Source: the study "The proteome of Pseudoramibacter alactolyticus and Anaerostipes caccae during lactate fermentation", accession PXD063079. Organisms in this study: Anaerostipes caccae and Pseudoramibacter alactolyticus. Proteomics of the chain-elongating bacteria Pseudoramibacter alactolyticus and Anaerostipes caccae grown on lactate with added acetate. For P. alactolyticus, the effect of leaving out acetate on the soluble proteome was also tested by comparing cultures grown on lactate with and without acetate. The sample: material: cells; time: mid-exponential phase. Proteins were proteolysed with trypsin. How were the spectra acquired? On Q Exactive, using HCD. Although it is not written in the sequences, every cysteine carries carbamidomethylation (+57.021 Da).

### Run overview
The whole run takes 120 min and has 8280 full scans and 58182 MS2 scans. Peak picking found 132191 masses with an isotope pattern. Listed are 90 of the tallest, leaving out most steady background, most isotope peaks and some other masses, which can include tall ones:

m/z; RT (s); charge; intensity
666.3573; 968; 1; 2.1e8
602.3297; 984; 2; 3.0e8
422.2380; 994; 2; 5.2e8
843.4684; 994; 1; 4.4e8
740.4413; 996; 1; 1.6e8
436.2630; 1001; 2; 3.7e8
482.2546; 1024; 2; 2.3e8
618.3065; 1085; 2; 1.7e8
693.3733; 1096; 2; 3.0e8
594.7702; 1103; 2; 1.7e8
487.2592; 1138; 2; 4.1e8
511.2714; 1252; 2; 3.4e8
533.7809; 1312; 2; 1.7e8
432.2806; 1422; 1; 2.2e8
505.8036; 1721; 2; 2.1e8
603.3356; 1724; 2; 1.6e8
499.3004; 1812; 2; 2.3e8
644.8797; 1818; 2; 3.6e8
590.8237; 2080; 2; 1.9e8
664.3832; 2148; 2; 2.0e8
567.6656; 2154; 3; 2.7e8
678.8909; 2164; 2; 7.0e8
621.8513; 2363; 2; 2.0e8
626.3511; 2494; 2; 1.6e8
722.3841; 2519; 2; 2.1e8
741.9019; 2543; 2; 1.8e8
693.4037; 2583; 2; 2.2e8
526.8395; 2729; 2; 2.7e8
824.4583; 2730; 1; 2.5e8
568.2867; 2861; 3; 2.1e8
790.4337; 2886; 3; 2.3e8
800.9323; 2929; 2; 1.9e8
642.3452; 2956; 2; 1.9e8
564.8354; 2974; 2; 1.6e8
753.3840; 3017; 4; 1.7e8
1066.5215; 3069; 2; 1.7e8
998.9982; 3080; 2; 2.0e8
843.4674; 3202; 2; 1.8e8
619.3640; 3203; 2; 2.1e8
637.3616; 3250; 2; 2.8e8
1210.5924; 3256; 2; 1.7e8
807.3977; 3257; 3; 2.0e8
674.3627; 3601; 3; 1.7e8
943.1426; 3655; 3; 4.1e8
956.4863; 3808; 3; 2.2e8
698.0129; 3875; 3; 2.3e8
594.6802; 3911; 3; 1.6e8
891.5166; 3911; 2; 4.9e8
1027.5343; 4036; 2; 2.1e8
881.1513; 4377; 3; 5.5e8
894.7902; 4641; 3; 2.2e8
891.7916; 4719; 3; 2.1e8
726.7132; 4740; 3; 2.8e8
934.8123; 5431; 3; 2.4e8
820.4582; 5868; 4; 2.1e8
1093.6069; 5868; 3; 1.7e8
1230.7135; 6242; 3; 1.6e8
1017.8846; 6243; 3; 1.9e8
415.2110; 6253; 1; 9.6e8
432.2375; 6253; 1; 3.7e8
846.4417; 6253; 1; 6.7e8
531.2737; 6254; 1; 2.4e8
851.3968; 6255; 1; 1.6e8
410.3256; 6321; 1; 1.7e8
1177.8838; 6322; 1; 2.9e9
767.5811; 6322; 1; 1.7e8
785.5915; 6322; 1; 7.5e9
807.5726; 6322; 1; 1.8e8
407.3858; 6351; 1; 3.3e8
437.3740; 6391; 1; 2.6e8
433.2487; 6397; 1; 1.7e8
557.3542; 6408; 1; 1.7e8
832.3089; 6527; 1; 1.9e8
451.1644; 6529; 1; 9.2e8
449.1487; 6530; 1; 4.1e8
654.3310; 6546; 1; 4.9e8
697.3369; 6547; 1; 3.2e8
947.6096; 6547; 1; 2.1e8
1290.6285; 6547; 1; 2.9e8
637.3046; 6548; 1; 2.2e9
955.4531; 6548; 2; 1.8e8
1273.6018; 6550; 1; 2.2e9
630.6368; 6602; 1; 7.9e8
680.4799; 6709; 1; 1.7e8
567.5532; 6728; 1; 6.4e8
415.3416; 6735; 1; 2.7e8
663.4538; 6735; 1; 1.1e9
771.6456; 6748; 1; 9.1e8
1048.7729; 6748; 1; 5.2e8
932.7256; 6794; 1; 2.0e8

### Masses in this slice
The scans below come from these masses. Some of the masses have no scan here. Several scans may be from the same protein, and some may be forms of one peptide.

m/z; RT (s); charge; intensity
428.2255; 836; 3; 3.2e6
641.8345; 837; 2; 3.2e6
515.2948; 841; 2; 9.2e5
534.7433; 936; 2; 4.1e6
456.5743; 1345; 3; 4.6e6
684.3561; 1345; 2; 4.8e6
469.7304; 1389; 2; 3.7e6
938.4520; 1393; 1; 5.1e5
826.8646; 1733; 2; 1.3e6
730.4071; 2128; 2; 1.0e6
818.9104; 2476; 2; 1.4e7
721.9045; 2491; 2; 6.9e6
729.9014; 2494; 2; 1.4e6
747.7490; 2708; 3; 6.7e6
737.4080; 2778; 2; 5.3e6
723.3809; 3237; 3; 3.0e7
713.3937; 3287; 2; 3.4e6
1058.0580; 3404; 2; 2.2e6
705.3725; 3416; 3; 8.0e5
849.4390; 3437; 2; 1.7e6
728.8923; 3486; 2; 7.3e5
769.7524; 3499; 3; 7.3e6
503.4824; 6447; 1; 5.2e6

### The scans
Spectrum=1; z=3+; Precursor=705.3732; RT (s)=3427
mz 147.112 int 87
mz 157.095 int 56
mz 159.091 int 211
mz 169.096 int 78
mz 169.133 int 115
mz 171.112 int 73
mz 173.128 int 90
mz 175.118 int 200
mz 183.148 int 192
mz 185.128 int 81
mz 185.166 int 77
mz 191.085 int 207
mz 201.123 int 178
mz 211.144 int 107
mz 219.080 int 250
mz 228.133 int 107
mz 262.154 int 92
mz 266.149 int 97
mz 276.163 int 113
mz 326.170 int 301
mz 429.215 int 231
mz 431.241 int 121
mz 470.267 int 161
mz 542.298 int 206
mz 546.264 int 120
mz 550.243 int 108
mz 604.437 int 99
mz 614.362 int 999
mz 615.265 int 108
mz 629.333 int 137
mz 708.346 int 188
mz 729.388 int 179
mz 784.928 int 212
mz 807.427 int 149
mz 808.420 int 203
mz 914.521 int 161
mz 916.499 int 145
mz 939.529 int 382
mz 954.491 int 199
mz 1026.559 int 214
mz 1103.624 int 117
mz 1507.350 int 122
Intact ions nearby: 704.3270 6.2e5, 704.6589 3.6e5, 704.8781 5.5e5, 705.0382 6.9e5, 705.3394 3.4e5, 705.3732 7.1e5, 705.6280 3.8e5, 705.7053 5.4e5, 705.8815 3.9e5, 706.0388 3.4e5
Candidate: SMLDVPPAYLSPLDPQTLR selected as M+1
Est. probability: 0.90
From: Meso-diaminopimelate D-dehydrogenase (HMP0721_2253, E6MJR8)
Ion assignments:
614.362,y5+
939.529,y8+
326.170,internal PLD
219.080,b2+
429.215,internal PPAY
1026.559,y9+
191.085,a2+
542.298,internal PPAYL
175.118,y1+
729.388,y6+
470.267,y8++
629.333,internal PPAYLS
546.264,b5+
266.149,internal PPA

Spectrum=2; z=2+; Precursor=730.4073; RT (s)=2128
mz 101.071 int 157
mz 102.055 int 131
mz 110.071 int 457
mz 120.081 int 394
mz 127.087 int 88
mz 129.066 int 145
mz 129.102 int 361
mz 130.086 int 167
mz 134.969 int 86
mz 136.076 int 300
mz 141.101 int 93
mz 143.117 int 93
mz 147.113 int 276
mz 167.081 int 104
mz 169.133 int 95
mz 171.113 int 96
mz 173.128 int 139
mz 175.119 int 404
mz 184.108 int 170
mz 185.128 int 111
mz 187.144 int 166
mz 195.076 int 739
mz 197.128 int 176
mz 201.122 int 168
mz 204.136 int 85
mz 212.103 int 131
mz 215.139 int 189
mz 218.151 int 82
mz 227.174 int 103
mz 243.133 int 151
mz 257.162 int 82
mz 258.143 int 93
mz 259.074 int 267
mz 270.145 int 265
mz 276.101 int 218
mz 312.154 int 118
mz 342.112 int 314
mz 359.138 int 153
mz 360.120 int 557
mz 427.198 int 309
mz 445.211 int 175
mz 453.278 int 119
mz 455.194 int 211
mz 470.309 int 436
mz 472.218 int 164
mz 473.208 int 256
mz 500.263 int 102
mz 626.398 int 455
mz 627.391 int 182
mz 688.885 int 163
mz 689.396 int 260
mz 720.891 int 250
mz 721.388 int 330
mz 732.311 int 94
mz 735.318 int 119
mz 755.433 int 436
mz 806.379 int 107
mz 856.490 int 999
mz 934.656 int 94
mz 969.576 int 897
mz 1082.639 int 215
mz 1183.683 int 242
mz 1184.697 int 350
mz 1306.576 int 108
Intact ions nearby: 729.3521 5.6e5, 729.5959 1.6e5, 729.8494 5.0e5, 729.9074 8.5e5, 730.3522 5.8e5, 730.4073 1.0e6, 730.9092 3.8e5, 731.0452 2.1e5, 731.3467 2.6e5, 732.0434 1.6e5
Candidate: QM[Oxidation]TILTEGVPVVR selected as M+1
Est. probability: 0.99
From: Meso-diaminopimelate D-dehydrogenase (HMP0721_2253, E6MJR8)
Ion assignments:
856.490,y8+
969.576,y9+
360.120,b3-NH3+
626.398,y6+
755.433,y7+
470.309,y4+
175.119,y1+
721.388,precursor-NH3++
259.074,b2-NH3+
473.208,b4-NH3+
720.891,precursor-H2O++
1183.683,y11+
276.101,b2+
1082.639,y10+
215.139,internal TI
197.128,internal VP
187.144,internal TI-CO
472.218,b4-H2O+
101.071,a1+
359.138,b3-H2O+
102.055,E immonium
212.103,b2-CH4SO+
453.278,y4-NH3+
227.174,internal IL
169.133,internal VP-CO
257.162,y2-NH3+

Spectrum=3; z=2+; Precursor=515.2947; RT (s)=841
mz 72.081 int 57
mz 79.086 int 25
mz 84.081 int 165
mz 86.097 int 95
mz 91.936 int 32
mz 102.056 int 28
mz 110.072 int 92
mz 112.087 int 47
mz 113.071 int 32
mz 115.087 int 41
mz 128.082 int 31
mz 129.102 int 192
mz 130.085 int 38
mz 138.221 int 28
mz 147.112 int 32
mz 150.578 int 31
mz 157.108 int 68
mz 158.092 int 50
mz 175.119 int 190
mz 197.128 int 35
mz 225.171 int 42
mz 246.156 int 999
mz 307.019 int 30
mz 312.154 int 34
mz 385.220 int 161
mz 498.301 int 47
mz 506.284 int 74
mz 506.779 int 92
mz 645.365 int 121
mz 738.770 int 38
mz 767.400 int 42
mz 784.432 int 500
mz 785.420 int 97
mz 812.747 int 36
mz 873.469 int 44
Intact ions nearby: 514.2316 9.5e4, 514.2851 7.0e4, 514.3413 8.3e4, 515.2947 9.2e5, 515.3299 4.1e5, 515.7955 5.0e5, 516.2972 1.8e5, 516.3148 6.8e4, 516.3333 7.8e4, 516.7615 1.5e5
Candidate: RIDGVKDAR
Est. probability: 0.70
From: Meso-diaminopimelate D-dehydrogenase (HMP0721_2253, E6MJR8), if the peptide is right
Ion assignments:
246.156,y2+
784.432,b7+
175.119,y1+
84.081,K-NH3 immonium
385.220,b3+
645.365,y6+
86.097,L/I immonium
506.779,precursor-NH3++
506.284,precursor-H2O++
157.108,y1-H2O+
72.081,V immonium
158.092,y1-NH3+
112.087,R-NH3 immonium
873.469,y8+
767.400,b7-NH3+

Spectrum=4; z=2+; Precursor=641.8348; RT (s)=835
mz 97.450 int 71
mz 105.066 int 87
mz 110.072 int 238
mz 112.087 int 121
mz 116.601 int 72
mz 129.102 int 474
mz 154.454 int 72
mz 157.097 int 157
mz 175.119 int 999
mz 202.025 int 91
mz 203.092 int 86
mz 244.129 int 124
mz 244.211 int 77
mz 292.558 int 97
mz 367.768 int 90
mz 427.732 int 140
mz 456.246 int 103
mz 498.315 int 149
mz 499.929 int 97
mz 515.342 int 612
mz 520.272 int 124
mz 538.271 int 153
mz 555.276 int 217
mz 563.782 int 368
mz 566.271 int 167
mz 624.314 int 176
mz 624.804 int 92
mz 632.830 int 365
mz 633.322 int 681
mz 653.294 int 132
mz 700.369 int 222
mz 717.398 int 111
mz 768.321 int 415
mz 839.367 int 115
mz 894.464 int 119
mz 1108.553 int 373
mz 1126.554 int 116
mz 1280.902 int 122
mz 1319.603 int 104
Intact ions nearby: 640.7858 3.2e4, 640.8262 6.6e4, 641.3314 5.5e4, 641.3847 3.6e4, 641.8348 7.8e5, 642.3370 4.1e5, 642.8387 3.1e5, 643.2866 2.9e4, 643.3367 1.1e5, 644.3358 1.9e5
Candidate: GVSQGHSDAIRR
Est. probability: 0.99
From: Meso-diaminopimelate D-dehydrogenase (HMP0721_2253, E6MJR8)
Ion assignments:
175.119,y1+
633.322,precursor-NH3++
515.342,y4+
129.102,a2+
768.321,b8+
1108.553,b11+
563.782,y10++
632.830,precursor-H2O++
110.072,H immonium
700.369,y6-NH3+
555.276,y10-NH3++
566.271,b6+
157.097,b2+
538.271,a6+
498.315,y4-NH3+
427.732,y7++
653.294,b7+
244.129,b3+
520.272,y9++
112.087,R-NH3 immonium
894.464,y8-NH3+
1126.554,y10+
839.367,b9+
717.398,y6+
456.246,y8++

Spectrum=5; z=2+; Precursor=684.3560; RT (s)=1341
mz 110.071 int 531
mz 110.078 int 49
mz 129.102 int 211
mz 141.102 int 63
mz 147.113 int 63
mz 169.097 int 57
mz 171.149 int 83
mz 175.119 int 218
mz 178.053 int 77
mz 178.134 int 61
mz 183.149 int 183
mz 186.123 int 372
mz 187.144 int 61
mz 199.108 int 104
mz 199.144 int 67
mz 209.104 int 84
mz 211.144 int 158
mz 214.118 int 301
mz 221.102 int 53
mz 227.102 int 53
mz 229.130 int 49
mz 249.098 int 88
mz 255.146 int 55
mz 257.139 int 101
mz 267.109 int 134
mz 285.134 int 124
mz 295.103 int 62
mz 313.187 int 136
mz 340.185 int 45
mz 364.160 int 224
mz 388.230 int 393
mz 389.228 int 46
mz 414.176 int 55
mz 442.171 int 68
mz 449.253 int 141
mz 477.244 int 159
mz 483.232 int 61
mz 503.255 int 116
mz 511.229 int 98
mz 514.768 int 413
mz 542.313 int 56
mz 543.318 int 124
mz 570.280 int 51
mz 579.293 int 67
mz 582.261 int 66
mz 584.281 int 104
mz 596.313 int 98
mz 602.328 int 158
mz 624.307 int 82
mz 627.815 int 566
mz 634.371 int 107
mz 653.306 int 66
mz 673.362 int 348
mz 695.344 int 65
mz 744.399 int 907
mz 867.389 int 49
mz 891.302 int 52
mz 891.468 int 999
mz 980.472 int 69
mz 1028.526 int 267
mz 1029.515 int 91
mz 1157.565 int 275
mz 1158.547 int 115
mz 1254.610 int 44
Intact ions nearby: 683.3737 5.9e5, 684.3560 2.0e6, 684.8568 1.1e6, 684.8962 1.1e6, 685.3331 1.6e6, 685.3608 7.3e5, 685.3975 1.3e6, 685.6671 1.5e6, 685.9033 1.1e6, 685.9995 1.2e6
Candidate: IPEHFAAVDAAAR
Est. probability: 0.99
From: Meso-diaminopimelate D-dehydrogenase (HMP0721_2253, E6MJR8)
Ion assignments:
891.468,y9+
744.399,y8+
627.815,y12++
110.071,H immonium
514.768,y10++
388.230,y4+
673.362,y7+
214.118,internal AAA
1157.565,y11+
1028.526,y10+
364.160,internal PEH
175.119,y1+
183.149,a2+
477.244,b4+
602.328,y6+
211.144,b2+
449.253,a4+
267.109,internal EH
285.134,internal HF
503.255,y5+
199.108,internal PE-CO
257.139,internal HF-CO
511.229,internal PEHF
249.098,internal EH-H2O
624.307,b5+
980.472,b9+
579.293,y11++
653.306,internal PEHFAA
695.344,b6+
414.176,internal EHF
227.102,internal PE
570.280,y11-H2O++
229.130,y2-NH3+
340.185,b3+
1254.610,y12+

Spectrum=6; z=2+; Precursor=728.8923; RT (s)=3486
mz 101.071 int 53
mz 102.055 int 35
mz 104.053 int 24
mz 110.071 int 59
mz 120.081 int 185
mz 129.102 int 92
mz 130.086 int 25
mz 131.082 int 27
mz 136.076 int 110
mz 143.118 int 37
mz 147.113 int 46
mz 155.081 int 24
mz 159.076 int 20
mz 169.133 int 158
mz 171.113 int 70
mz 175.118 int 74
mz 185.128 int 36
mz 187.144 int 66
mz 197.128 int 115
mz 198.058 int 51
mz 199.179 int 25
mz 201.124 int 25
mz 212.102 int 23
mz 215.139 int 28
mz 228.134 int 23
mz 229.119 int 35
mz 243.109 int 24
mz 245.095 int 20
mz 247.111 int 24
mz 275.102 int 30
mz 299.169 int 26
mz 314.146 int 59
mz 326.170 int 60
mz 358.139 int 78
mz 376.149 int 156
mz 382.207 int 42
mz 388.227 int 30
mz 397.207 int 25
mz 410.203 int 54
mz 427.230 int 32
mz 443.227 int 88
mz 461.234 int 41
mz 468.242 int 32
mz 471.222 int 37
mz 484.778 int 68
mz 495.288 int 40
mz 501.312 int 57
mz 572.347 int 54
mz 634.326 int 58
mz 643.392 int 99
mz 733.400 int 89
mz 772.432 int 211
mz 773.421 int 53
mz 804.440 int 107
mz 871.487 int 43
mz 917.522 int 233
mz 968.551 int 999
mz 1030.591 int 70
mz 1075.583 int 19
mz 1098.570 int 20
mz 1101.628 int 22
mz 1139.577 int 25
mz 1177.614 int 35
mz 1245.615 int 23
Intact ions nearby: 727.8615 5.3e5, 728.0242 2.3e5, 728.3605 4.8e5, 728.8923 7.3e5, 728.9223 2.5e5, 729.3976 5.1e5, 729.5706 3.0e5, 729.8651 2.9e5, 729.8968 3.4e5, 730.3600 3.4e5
Candidate: [Gln->pyro-Glu]-QYTIPVEAALAAAR
Est. probability: 0.99
From: Meso-diaminopimelate D-dehydrogenase (HMP0721_2253, E6MJR8)
Ion assignments:
968.551,y10+
772.432,y8+
169.133,internal PV-CO
376.149,b3+
197.128,internal PV
136.076,Y immonium
643.392,y7+
358.139,b3-H2O+
175.118,y1+
484.778,y10++
187.144,internal TI-CO
326.170,internal PVE
501.312,y5+
572.347,y6+
101.071,Q immonium
471.222,b4-H2O+
185.128,internal AL
229.119,internal VE
102.055,E immonium
468.242,internal PVEAA
275.102,b2+
388.227,y4+
215.139,internal TI
201.124,internal VE-CO
397.207,internal PVEA

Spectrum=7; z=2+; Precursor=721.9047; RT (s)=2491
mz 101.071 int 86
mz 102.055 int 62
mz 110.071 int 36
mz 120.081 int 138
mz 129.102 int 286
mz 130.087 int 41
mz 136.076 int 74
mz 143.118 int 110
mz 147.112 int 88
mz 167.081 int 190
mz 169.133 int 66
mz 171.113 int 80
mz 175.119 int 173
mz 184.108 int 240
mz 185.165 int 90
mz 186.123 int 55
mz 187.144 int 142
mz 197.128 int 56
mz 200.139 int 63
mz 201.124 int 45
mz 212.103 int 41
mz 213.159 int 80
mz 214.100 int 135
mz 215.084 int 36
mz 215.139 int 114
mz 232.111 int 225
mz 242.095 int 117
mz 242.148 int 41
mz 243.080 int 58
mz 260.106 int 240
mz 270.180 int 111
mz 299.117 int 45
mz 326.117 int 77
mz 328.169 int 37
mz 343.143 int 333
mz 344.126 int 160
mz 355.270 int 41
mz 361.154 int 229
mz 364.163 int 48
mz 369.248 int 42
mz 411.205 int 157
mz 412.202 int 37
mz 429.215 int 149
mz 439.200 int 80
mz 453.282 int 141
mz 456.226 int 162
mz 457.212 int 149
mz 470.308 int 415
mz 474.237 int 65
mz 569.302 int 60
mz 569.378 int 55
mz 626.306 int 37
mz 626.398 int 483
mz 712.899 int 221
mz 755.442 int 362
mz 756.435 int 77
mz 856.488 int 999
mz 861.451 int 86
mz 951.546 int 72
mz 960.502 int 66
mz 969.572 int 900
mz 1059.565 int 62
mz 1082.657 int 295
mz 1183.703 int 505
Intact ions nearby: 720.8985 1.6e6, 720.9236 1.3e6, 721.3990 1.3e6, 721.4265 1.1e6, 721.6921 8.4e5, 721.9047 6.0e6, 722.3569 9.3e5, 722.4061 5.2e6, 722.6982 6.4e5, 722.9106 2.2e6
Candidate: QMTILTEGVPVVR
Est. probability: 0.99
From: Meso-diaminopimelate D-dehydrogenase (HMP0721_2253, E6MJR8)
Ion assignments:
856.488,y8+
969.572,y9+
1183.703,y11+
626.398,y6+
470.308,y4+
755.442,y7+
343.143,b3-H2O+
1082.657,y10+
260.106,b2+
361.154,b3+
232.111,a2+
712.899,precursor-H2O++
175.119,y1+
456.226,b4-H2O+
344.126,b3-NH3+
457.212,b4-NH3+
187.144,internal TI-CO
453.282,y4-NH3+
242.095,b2-H2O+
215.139,internal TI
101.071,a1+
169.133,internal VP-CO
474.237,b4+
102.055,E immonium
243.080,b2-NH3+
197.128,internal VP
569.378,y5+

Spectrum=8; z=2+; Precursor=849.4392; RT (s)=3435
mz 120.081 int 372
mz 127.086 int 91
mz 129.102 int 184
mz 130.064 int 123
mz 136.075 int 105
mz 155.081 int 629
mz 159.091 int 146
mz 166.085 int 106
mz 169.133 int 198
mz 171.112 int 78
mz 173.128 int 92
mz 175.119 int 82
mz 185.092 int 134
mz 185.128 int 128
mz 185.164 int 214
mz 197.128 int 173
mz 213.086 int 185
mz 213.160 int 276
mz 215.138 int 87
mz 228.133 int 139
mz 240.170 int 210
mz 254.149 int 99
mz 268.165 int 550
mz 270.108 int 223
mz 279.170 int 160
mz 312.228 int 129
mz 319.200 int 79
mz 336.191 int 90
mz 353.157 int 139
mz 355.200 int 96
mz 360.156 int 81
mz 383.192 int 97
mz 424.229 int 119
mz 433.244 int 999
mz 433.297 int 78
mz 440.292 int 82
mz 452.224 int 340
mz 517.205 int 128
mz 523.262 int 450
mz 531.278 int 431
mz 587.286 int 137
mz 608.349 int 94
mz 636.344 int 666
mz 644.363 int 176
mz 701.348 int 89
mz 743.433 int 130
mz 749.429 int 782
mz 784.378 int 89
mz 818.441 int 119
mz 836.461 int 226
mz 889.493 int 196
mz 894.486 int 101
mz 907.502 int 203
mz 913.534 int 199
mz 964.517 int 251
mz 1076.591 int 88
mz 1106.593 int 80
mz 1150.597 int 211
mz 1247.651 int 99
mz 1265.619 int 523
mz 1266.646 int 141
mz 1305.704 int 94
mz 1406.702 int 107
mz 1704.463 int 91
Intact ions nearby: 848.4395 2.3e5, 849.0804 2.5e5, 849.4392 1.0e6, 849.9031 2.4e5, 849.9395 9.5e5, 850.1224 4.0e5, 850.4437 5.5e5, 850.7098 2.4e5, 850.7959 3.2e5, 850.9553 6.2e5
Candidate: AGSHVALISAGWDPGLF
Est. probability: 0.99
From: Meso-diaminopimelate D-dehydrogenase (HMP0721_2253, E6MJR8)
Ion assignments:
433.244,y4+
749.429,b8+
636.344,b7+
155.081,internal PG
268.165,internal PGL
1265.619,b13+
523.262,b6+
120.081,F immonium
452.224,b5+
964.517,b11+
836.461,b9+
270.108,internal DPG
1150.597,b12+
907.502,b10+
889.493,b10-H2O+
213.086,internal DP
279.170,y2+
159.091,W immonium
353.157,b4+
185.092,internal DP-CO
185.128,internal AL
424.229,a5+
818.441,b9-H2O+
166.085,y1+
383.192,internal DPGL
608.349,a7+
127.086,internal PG-CO
336.191,y3+
701.348,b15-H2O++
171.112,internal VA

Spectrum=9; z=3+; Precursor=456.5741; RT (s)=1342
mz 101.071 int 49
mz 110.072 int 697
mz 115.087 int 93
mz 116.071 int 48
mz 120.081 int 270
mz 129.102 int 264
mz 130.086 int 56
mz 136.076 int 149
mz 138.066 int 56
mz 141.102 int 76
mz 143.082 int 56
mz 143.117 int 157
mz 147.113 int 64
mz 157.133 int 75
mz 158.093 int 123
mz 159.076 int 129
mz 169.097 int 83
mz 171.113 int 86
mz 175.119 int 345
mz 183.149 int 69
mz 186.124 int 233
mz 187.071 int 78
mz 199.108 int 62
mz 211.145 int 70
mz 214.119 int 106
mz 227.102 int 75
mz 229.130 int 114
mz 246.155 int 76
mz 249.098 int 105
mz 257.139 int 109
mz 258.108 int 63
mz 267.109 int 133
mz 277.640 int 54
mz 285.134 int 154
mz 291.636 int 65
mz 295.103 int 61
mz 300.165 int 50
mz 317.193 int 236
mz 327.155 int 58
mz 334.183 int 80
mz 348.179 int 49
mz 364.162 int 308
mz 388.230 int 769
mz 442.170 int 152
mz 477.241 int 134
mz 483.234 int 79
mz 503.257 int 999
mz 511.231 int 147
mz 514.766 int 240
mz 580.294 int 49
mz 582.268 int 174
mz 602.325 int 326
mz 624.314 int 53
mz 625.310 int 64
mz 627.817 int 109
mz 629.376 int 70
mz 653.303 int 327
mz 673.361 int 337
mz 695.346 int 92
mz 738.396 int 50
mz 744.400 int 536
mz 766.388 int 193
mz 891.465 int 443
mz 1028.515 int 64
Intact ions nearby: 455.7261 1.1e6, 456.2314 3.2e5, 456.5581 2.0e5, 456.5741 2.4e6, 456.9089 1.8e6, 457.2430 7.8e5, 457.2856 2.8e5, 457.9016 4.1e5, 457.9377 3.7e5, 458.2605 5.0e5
Same neutral mass as scan 5, in a different charge state and at about the same time. The peaks in common include that scan's y4+, y5+, y6+, y7+, y8+, y9+, y10++ and y12++.
Candidate: IPEHFAAVDAAAR
Est. probability: 0.99
From: Meso-diaminopimelate D-dehydrogenase (HMP0721_2253, E6MJR8)
Ion assignments:
503.257,y5+
388.230,y4+
110.072,H immonium
744.400,y8+
891.465,y9+
175.119,y1+
673.361,y7+
653.303,internal PEHFAA
602.325,y6+
364.162,internal PEH
120.081,F immonium
514.766,y10++
317.193,y3+
766.388,b7+
582.268,internal PEHFA
143.117,internal AV-CO
285.134,internal HF
511.231,internal PEHF
477.241,b4+
267.109,internal EH
159.076,internal DA-CO
158.093,y1-NH3+
229.130,y2-NH3+
257.139,internal HF-CO
627.817,y12++
214.119,internal AAA
249.098,internal EH-H2O
115.087,internal AA-CO
695.346,b6+
171.113,internal AV
187.071,internal DA
246.155,y2+
227.102,internal PE
211.145,b2+
183.149,a2+
258.108,internal DAA
199.108,internal PE-CO
143.082,internal AA
624.314,b5+
300.165,y3-NH3+
738.396,a7+
348.179,b6++

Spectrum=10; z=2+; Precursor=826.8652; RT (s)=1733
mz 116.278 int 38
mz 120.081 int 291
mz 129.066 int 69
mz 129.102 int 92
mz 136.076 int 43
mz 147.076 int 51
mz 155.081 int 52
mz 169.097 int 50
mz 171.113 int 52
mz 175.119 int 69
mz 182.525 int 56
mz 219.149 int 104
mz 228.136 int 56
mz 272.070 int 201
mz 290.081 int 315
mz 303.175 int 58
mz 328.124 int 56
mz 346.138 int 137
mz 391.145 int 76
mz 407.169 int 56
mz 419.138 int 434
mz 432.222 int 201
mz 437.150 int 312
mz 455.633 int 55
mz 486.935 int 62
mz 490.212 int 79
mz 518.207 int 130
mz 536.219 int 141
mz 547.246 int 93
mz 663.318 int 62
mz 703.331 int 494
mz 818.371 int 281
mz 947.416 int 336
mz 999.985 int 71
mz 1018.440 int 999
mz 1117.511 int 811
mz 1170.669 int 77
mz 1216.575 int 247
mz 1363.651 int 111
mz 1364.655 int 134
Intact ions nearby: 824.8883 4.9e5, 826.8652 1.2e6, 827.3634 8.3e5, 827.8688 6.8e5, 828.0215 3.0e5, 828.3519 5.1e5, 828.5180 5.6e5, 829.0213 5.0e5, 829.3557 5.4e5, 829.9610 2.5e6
Candidate: ECFVVAEDGVDEAGR
Est. probability: 0.99
From: Meso-diaminopimelate D-dehydrogenase (HMP0721_2253, E6MJR8)
Ion assignments:
1018.440,y10+
1117.511,y11+
703.331,y7+
419.138,b3-H2O+
947.416,y9+
290.081,b2+
437.150,b3+
120.081,F immonium
818.371,y8+
1216.575,y12+
272.070,b2-H2O+
432.222,y4+
536.219,b4+
1364.655,y13+ iso1
518.207,b4-H2O+
1363.651,y13+
547.246,y5+
129.066,internal AG
175.119,y1+
303.175,y3+
171.113,internal VA

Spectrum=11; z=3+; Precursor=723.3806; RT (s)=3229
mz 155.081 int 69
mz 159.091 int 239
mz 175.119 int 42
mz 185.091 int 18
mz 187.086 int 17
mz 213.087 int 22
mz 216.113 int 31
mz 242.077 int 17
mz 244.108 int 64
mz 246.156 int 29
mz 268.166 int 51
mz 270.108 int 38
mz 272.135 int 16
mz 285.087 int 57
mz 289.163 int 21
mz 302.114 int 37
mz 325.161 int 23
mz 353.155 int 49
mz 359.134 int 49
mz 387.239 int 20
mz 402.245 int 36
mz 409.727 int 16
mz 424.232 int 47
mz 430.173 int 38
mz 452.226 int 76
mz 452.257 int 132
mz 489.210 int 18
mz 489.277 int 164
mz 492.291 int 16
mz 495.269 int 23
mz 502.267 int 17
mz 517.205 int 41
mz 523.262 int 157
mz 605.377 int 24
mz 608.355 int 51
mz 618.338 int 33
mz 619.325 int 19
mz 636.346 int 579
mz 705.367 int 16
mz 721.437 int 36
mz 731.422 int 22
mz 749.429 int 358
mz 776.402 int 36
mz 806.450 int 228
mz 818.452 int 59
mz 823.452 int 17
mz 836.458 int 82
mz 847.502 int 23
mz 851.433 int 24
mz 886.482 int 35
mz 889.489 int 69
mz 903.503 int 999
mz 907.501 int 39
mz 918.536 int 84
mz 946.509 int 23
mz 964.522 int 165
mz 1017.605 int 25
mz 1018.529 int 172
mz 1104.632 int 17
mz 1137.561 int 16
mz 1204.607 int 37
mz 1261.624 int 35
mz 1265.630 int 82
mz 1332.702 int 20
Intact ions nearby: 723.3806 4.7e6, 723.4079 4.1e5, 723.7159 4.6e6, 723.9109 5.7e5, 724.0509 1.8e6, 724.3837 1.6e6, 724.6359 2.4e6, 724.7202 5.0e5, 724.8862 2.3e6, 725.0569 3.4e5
Compared with scan 8, this peptide measures about 470.26 Da heavier. Recurring here: scan 8's b5+, b6+, b7+, b8+, b9+, b10+, b11+ and b13+. Moved by the same mass: scan 8's y3+ to 806.450 (y7+ here), y4+ to 903.503 (y8+ here).
Candidate: AGSHVALISAGWDPGLFSLNR
Est. probability: 0.99
From: Meso-diaminopimelate D-dehydrogenase (HMP0721_2253, E6MJR8)
Ion assignments:
903.503,y8+
636.346,b7+
749.429,b8+
159.091,W immonium
806.450,y7+
1018.529,y9+
964.522,b11+
489.277,y4+
523.262,b6+
452.257,y8++
1265.630,b13+
836.458,b9+
452.226,b5+
889.489,b10-H2O+
155.081,internal PG
244.108,internal GW
818.452,b9-H2O+
608.355,a7+
268.166,internal PGL
353.155,b4+
359.134,internal GWD
424.232,a5+
175.119,y1+
907.501,b10+
270.108,internal DPG
430.173,internal AGWD
302.114,internal WD
1204.607,y10+
721.437,a8+
402.245,y3+
886.482,y8-NH3+
1261.624,y11+
618.338,b7-H2O+
216.113,internal GW-CO
325.161,a4+
495.269,a6+
946.509,b11-H2O+
213.087,internal DP
731.422,b8-H2O+
289.163,y2+
619.325,y5-NH3+
185.091,internal DP-CO
502.267,internal PGLFS
409.727,b9-H2O++
272.135,y2-NH3+

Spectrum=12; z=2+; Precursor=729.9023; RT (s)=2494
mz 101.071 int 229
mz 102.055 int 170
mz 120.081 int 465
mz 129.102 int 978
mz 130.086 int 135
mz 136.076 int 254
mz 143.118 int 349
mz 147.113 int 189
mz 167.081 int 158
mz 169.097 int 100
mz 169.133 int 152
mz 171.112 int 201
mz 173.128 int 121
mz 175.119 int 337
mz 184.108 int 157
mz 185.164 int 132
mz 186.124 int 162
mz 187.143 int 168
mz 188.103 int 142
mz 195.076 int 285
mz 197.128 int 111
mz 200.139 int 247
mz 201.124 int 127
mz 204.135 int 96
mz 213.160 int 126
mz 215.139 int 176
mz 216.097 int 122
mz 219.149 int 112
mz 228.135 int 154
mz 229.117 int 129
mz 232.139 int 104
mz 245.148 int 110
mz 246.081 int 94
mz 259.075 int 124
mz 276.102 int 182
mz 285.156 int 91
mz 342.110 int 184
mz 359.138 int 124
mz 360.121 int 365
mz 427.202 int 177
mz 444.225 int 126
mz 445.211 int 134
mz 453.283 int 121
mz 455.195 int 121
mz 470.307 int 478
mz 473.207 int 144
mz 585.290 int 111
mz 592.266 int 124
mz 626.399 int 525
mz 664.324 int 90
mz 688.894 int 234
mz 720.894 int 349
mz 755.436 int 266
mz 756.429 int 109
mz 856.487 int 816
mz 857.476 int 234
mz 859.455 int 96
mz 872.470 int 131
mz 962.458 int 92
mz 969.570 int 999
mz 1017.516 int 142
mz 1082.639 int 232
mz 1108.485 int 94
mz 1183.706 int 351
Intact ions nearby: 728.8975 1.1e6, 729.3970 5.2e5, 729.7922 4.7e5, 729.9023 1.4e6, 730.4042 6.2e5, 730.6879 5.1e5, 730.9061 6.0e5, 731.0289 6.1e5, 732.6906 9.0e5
Compared with scan 7, the neutral mass is about 16.00 Da heavier. Recurring here: scan 7's y1+, y4+, y6+, y7+, y8+, y9+, y10+ and y11+. Shifted by that mass: that scan's b2+ to 276.102.
Candidate: QM[Oxidation]TILTEGVPVVR
Est. probability: 0.99
From: Meso-diaminopimelate D-dehydrogenase (HMP0721_2253, E6MJR8)
Ion assignments:
969.570,y9+
856.487,y8+
626.399,y6+
470.307,y4+
360.121,b3-NH3+
1183.706,y11+
720.894,precursor-H2O++
175.119,y1+
755.436,y7+
1082.639,y10+
101.071,a1+
276.102,b2+
215.139,internal TI
102.055,E immonium
187.143,internal TI-CO
169.133,internal VP-CO
473.207,b4-NH3+
359.138,b3-H2O+
259.075,b2-NH3+
453.283,y4-NH3+
197.128,internal VP

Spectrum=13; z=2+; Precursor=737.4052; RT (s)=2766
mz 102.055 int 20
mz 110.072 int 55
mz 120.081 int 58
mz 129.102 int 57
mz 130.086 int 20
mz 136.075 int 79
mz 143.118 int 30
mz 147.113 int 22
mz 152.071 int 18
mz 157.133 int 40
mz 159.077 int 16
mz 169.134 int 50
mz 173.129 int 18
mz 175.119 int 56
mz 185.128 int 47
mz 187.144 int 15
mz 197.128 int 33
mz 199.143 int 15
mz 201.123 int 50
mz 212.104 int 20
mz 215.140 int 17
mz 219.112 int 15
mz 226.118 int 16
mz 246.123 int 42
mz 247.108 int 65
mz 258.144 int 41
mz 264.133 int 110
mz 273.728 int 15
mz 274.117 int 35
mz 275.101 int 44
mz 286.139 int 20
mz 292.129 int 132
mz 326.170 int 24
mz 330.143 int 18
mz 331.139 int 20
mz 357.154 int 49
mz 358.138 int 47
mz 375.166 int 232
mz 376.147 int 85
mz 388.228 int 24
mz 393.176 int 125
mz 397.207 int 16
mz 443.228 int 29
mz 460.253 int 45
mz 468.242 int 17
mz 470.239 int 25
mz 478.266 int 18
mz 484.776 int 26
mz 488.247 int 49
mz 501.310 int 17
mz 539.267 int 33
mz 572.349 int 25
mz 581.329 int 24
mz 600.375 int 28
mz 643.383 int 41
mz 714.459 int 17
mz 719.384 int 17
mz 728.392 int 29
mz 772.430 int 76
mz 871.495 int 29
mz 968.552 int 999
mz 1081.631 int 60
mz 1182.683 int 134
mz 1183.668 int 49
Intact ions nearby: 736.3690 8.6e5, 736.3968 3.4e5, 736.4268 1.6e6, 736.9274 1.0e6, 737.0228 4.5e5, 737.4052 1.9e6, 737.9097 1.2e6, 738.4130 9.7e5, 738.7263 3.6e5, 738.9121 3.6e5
Relative to scan 6, the neutral mass is about 17.03 Da heavier. Shared peaks include that scan's y1+, y4+, y5+, y6+, y7+, y8+, y10+ and y10++. Moved by the same mass: scan 6's b2+ to 292.129, b3+ to 393.176.
Candidate: QYTIPVEAALAAAR
Est. probability: 0.99
From: Meso-diaminopimelate D-dehydrogenase (HMP0721_2253, E6MJR8)
Ion assignments:
968.552,y10+
375.166,b3-H2O+
1182.683,y12+
292.129,b2+
393.176,b3+
264.133,a2+
376.147,b3-NH3+
136.075,Y immonium
772.430,y8+
1081.631,y11+
175.119,y1+
169.134,internal PV-CO
488.247,b4-H2O+
185.128,internal AL
275.101,b2-NH3+
643.383,y7+
157.133,internal AL-CO
274.117,b2-H2O+
197.128,internal PV
728.392,precursor-H2O++
871.495,y9+
484.776,y10++
572.349,y6+
326.170,internal PVE
581.329,internal PVEAAL
388.228,y4+
102.055,E immonium
468.242,internal PVEAA
215.140,internal TI
501.310,y5+
397.207,internal PVEA
187.144,internal TI-CO

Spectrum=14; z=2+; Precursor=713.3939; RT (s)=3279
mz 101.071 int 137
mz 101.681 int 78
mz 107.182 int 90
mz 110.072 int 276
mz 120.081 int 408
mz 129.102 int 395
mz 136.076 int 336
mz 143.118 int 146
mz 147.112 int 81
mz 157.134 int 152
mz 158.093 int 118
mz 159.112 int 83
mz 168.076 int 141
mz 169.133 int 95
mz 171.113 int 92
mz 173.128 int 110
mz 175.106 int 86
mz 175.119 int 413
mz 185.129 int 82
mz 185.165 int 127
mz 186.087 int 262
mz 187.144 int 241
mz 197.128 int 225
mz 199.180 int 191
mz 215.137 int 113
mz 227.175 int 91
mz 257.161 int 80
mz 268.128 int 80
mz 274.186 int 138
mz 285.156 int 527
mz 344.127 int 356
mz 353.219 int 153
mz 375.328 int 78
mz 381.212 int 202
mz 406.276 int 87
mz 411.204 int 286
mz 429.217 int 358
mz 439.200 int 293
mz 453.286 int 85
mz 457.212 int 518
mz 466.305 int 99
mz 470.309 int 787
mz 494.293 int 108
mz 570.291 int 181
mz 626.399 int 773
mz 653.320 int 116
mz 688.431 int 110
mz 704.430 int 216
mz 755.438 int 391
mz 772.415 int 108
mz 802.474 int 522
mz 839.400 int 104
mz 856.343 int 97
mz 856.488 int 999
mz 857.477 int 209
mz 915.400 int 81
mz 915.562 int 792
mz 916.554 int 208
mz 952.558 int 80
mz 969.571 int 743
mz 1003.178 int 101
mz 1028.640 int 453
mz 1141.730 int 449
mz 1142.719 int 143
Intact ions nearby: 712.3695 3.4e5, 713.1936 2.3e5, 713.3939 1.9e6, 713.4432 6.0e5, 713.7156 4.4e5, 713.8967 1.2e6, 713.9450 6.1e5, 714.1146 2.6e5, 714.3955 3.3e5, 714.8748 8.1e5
Compared with scan 7, the neutral mass is about 17.02 Da lighter. Recurring here: scan 7's y1+, y4+, y6+, y7+, y8+ and y9+. Moved by the same mass: scan 7's b3+ to 344.127, b4+ to 457.212.
Candidate: [Gln->pyro-Glu]-QMTILTEGVPVVR
Est. probability: 0.99
From: Meso-diaminopimelate D-dehydrogenase (HMP0721_2253, E6MJR8)
Ion assignments:
856.488,y8+
470.309,y4+
626.399,y6+
969.571,y9+
457.212,b4+
175.119,y1+
755.438,y7+
429.217,a4+
344.127,b3+
439.200,b4-H2O+
570.291,b5+
353.219,internal GVPV
274.186,y2+
101.071,Q immonium
158.093,y1-NH3+
839.400,b8-H2O+
453.286,y4-NH3+
257.161,y2-NH3+

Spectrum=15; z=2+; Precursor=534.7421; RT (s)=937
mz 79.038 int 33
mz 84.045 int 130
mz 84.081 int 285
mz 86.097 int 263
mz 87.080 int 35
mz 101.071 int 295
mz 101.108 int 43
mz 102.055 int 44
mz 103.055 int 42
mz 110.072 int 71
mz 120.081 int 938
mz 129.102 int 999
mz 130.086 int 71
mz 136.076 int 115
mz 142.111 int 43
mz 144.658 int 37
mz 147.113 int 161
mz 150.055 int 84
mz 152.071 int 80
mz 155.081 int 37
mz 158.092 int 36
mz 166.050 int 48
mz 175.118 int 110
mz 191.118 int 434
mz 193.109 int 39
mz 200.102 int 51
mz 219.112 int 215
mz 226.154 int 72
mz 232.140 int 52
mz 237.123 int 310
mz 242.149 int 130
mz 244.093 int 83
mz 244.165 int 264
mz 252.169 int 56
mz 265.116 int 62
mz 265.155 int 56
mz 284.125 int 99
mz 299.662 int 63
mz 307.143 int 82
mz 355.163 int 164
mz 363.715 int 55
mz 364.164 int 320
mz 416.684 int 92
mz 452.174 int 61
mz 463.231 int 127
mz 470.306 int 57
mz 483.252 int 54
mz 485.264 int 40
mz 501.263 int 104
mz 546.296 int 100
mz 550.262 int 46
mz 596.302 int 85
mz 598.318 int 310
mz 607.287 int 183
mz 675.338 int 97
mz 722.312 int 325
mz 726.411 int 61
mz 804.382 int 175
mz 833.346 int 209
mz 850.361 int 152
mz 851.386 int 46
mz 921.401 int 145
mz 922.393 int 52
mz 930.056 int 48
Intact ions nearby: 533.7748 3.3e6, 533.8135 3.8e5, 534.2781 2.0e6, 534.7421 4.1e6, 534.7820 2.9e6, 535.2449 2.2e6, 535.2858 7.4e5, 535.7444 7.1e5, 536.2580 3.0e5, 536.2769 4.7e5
Candidate: FAQDGSVGCK
Est. probability: 0.99
From: Meso-diaminopimelate D-dehydrogenase (HMP0721_2253, E6MJR8)
Ion assignments:
129.102,y1-H2O+
120.081,F immonium
191.118,a2+
722.312,y7+
364.164,y3+
101.071,Q immonium
84.081,K-NH3 immonium
219.112,b2+
833.346,y8-NH3+
607.287,y6+
147.113,y1+
850.361,y8+
921.401,y9+
84.045,Q-NH3 immonium
463.231,y4+
416.684,y8-H2O++
307.143,y2+
130.086,y1-NH3+
550.262,y5+
101.108,K immonium

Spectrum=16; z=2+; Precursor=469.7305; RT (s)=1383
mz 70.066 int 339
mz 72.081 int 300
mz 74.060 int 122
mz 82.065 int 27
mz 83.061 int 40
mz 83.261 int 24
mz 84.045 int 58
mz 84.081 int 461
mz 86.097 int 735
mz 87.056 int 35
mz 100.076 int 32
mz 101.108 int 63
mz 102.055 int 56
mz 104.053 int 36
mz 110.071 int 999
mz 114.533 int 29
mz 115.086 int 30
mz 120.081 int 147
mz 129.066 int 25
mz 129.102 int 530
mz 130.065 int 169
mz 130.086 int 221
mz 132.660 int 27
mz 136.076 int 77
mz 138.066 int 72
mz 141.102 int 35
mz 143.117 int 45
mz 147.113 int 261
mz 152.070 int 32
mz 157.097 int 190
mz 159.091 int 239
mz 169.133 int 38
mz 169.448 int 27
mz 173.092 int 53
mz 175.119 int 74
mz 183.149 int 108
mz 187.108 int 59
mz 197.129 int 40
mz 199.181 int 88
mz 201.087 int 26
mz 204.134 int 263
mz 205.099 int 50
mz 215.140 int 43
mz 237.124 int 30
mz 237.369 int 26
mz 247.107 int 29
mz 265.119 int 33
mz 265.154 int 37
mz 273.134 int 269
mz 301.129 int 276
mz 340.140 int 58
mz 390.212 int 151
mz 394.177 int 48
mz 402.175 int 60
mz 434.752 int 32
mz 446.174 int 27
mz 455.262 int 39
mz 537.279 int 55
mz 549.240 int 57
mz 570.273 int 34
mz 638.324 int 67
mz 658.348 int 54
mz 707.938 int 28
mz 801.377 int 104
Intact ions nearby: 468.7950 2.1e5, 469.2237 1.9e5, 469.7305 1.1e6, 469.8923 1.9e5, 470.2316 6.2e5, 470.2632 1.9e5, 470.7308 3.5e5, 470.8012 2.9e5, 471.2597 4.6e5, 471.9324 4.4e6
Candidate: HYTFWGK
Est. probability: 0.99
From: Meso-diaminopimelate D-dehydrogenase (HMP0721_2253, E6MJR8)
Ion assignments:
110.071,H immonium
129.102,y1-H2O+
84.081,K-NH3 immonium
301.129,b2+
273.134,a2+
204.134,y2+
147.113,y1+
159.091,W immonium
130.086,y1-NH3+
390.212,y3+
120.081,F immonium
74.060,T immonium
801.377,y6+
136.076,Y immonium
638.324,y5+
101.108,K immonium
402.175,b3+
187.108,y2-NH3+
549.240,b4+
537.279,y4+
265.119,internal YT
237.124,internal YT-CO
247.107,internal YT-H2O

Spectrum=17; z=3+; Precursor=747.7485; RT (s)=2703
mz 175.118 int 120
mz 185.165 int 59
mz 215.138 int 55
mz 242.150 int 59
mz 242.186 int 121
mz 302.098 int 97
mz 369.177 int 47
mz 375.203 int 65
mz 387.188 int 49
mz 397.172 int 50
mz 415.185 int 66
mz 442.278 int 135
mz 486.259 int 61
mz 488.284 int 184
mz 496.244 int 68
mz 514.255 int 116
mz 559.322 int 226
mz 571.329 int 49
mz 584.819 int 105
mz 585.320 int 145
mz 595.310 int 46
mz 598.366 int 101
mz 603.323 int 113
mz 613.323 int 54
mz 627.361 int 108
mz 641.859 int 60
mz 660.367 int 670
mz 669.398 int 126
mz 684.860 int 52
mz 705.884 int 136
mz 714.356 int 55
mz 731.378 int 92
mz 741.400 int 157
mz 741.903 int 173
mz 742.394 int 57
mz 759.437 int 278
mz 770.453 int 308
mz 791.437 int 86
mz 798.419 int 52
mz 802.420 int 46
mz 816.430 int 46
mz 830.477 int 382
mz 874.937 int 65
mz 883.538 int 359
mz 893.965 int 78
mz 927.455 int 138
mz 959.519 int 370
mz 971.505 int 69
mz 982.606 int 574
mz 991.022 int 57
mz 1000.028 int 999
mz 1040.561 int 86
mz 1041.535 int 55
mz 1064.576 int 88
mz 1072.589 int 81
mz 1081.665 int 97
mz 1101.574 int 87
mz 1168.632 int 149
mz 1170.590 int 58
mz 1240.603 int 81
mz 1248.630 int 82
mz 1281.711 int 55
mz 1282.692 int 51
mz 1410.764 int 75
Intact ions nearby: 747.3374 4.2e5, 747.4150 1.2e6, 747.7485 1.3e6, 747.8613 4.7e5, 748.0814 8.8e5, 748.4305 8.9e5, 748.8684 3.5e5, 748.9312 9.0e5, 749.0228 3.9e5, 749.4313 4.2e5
Candidate: LP[Oxidation]LTRYLSHALEEAGKISAR
Est. probability: 0.35
From: ATPase family associated with various cellular activities (AAA) (ANACAC_02763, B0MGP4, Anaerostipes caccae), if the peptide is right
Ion assignments:
741.903,y14++ iso1
741.400,y14++
1168.632,b10+
585.320,b10++ iso1
705.884,b12++
175.118,y1+
584.819,b10++
1064.576,y19++
1410.764,b12+
1281.711,b11+
684.860,y13++

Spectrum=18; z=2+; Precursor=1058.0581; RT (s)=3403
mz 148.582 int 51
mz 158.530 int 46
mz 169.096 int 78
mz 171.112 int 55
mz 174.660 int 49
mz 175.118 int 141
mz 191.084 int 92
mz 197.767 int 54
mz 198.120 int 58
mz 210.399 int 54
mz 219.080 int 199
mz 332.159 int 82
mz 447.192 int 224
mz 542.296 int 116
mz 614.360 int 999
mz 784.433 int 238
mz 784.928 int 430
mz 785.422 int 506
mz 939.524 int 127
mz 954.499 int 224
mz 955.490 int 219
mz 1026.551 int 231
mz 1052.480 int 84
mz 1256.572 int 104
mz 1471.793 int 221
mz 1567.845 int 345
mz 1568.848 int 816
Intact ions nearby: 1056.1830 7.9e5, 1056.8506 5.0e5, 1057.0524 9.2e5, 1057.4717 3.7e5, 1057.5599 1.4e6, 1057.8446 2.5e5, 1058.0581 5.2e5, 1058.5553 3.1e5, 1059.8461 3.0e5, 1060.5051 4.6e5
Candidate: SMLDVPPAYLSPLDPQTLR selected as M+2
Est. probability: 0.90
From: Meso-diaminopimelate D-dehydrogenase (HMP0721_2253, E6MJR8)
Ion assignments:
614.360,y5+
1568.848,y14+ iso1
784.928,y14++ iso1
1567.845,y14+
784.433,y14++
1026.551,y9+
447.192,b4+
219.080,b2+
175.118,y1+
939.524,y8+
542.296,internal PPAYL
191.084,a2+
332.159,b3+
169.096,internal PA

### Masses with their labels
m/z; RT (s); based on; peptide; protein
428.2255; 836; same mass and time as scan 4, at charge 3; GVSQGHSDAIRR; Meso-diaminopimelate D-dehydrogenase (E6MJR8)
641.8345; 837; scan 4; GVSQGHSDAIRR; Meso-diaminopimelate D-dehydrogenase (E6MJR8)
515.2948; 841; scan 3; RIDGVKDAR (uncertain); Meso-diaminopimelate D-dehydrogenase (E6MJR8), if the peptide is right
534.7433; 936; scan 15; FAQDGSVGCK; Meso-diaminopimelate D-dehydrogenase (E6MJR8)
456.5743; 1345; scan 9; IPEHFAAVDAAAR; Meso-diaminopimelate D-dehydrogenase (E6MJR8)
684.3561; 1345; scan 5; IPEHFAAVDAAAR; Meso-diaminopimelate D-dehydrogenase (E6MJR8)
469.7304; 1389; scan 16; HYTFWGK; Meso-diaminopimelate D-dehydrogenase (E6MJR8)
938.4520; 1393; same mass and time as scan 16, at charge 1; HYTFWGK; Meso-diaminopimelate D-dehydrogenase (E6MJR8)
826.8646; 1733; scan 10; ECFVVAEDGVDEAGR; Meso-diaminopimelate D-dehydrogenase (E6MJR8)
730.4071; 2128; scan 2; QM[Oxidation]TILTEGVPVVR selected as M+1; Meso-diaminopimelate D-dehydrogenase (E6MJR8)
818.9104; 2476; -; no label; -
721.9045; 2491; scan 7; QMTILTEGVPVVR; Meso-diaminopimelate D-dehydrogenase (E6MJR8)
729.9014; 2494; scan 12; QM[Oxidation]TILTEGVPVVR; Meso-diaminopimelate D-dehydrogenase (E6MJR8)
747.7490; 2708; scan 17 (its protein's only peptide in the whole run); LP[Oxidation]LTRYLSHALEEAGKISAR (only a guess); ATPase family associated with various cellular activities (AAA) (B0MGP4), if the peptide is right (rests on one peptide)
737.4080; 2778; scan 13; QYTIPVEAALAAAR; Meso-diaminopimelate D-dehydrogenase (E6MJR8)
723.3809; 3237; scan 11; AGSHVALISAGWDPGLFSLNR; Meso-diaminopimelate D-dehydrogenase (E6MJR8)
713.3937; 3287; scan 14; [Gln->pyro-Glu]-QMTILTEGVPVVR; Meso-diaminopimelate D-dehydrogenase (E6MJR8)
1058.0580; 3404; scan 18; SMLDVPPAYLSPLDPQTLR selected as M+2; Meso-diaminopimelate D-dehydrogenase (E6MJR8)
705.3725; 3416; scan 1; SMLDVPPAYLSPLDPQTLR selected as M+1; Meso-diaminopimelate D-dehydrogenase (E6MJR8)
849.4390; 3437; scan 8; AGSHVALISAGWDPGLF; Meso-diaminopimelate D-dehydrogenase (E6MJR8)
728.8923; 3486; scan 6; [Gln->pyro-Glu]-QYTIPVEAALAAAR; Meso-diaminopimelate D-dehydrogenase (E6MJR8)
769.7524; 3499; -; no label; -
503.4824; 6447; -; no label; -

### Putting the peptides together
- Scans 1, 2, 4, 5, 6, 7, 8, 9, 10, 11, 12, 13, 14, 15, 16 and 18: 10 peptides of Meso-diaminopimelate D-dehydrogenase (HMP0721_2253, E6MJR8). These scans cover residues 40-52, 99-132, 144-162, 171-184, 200-214 and 299-327 of its 331 residues. Scan 3 may belong here too.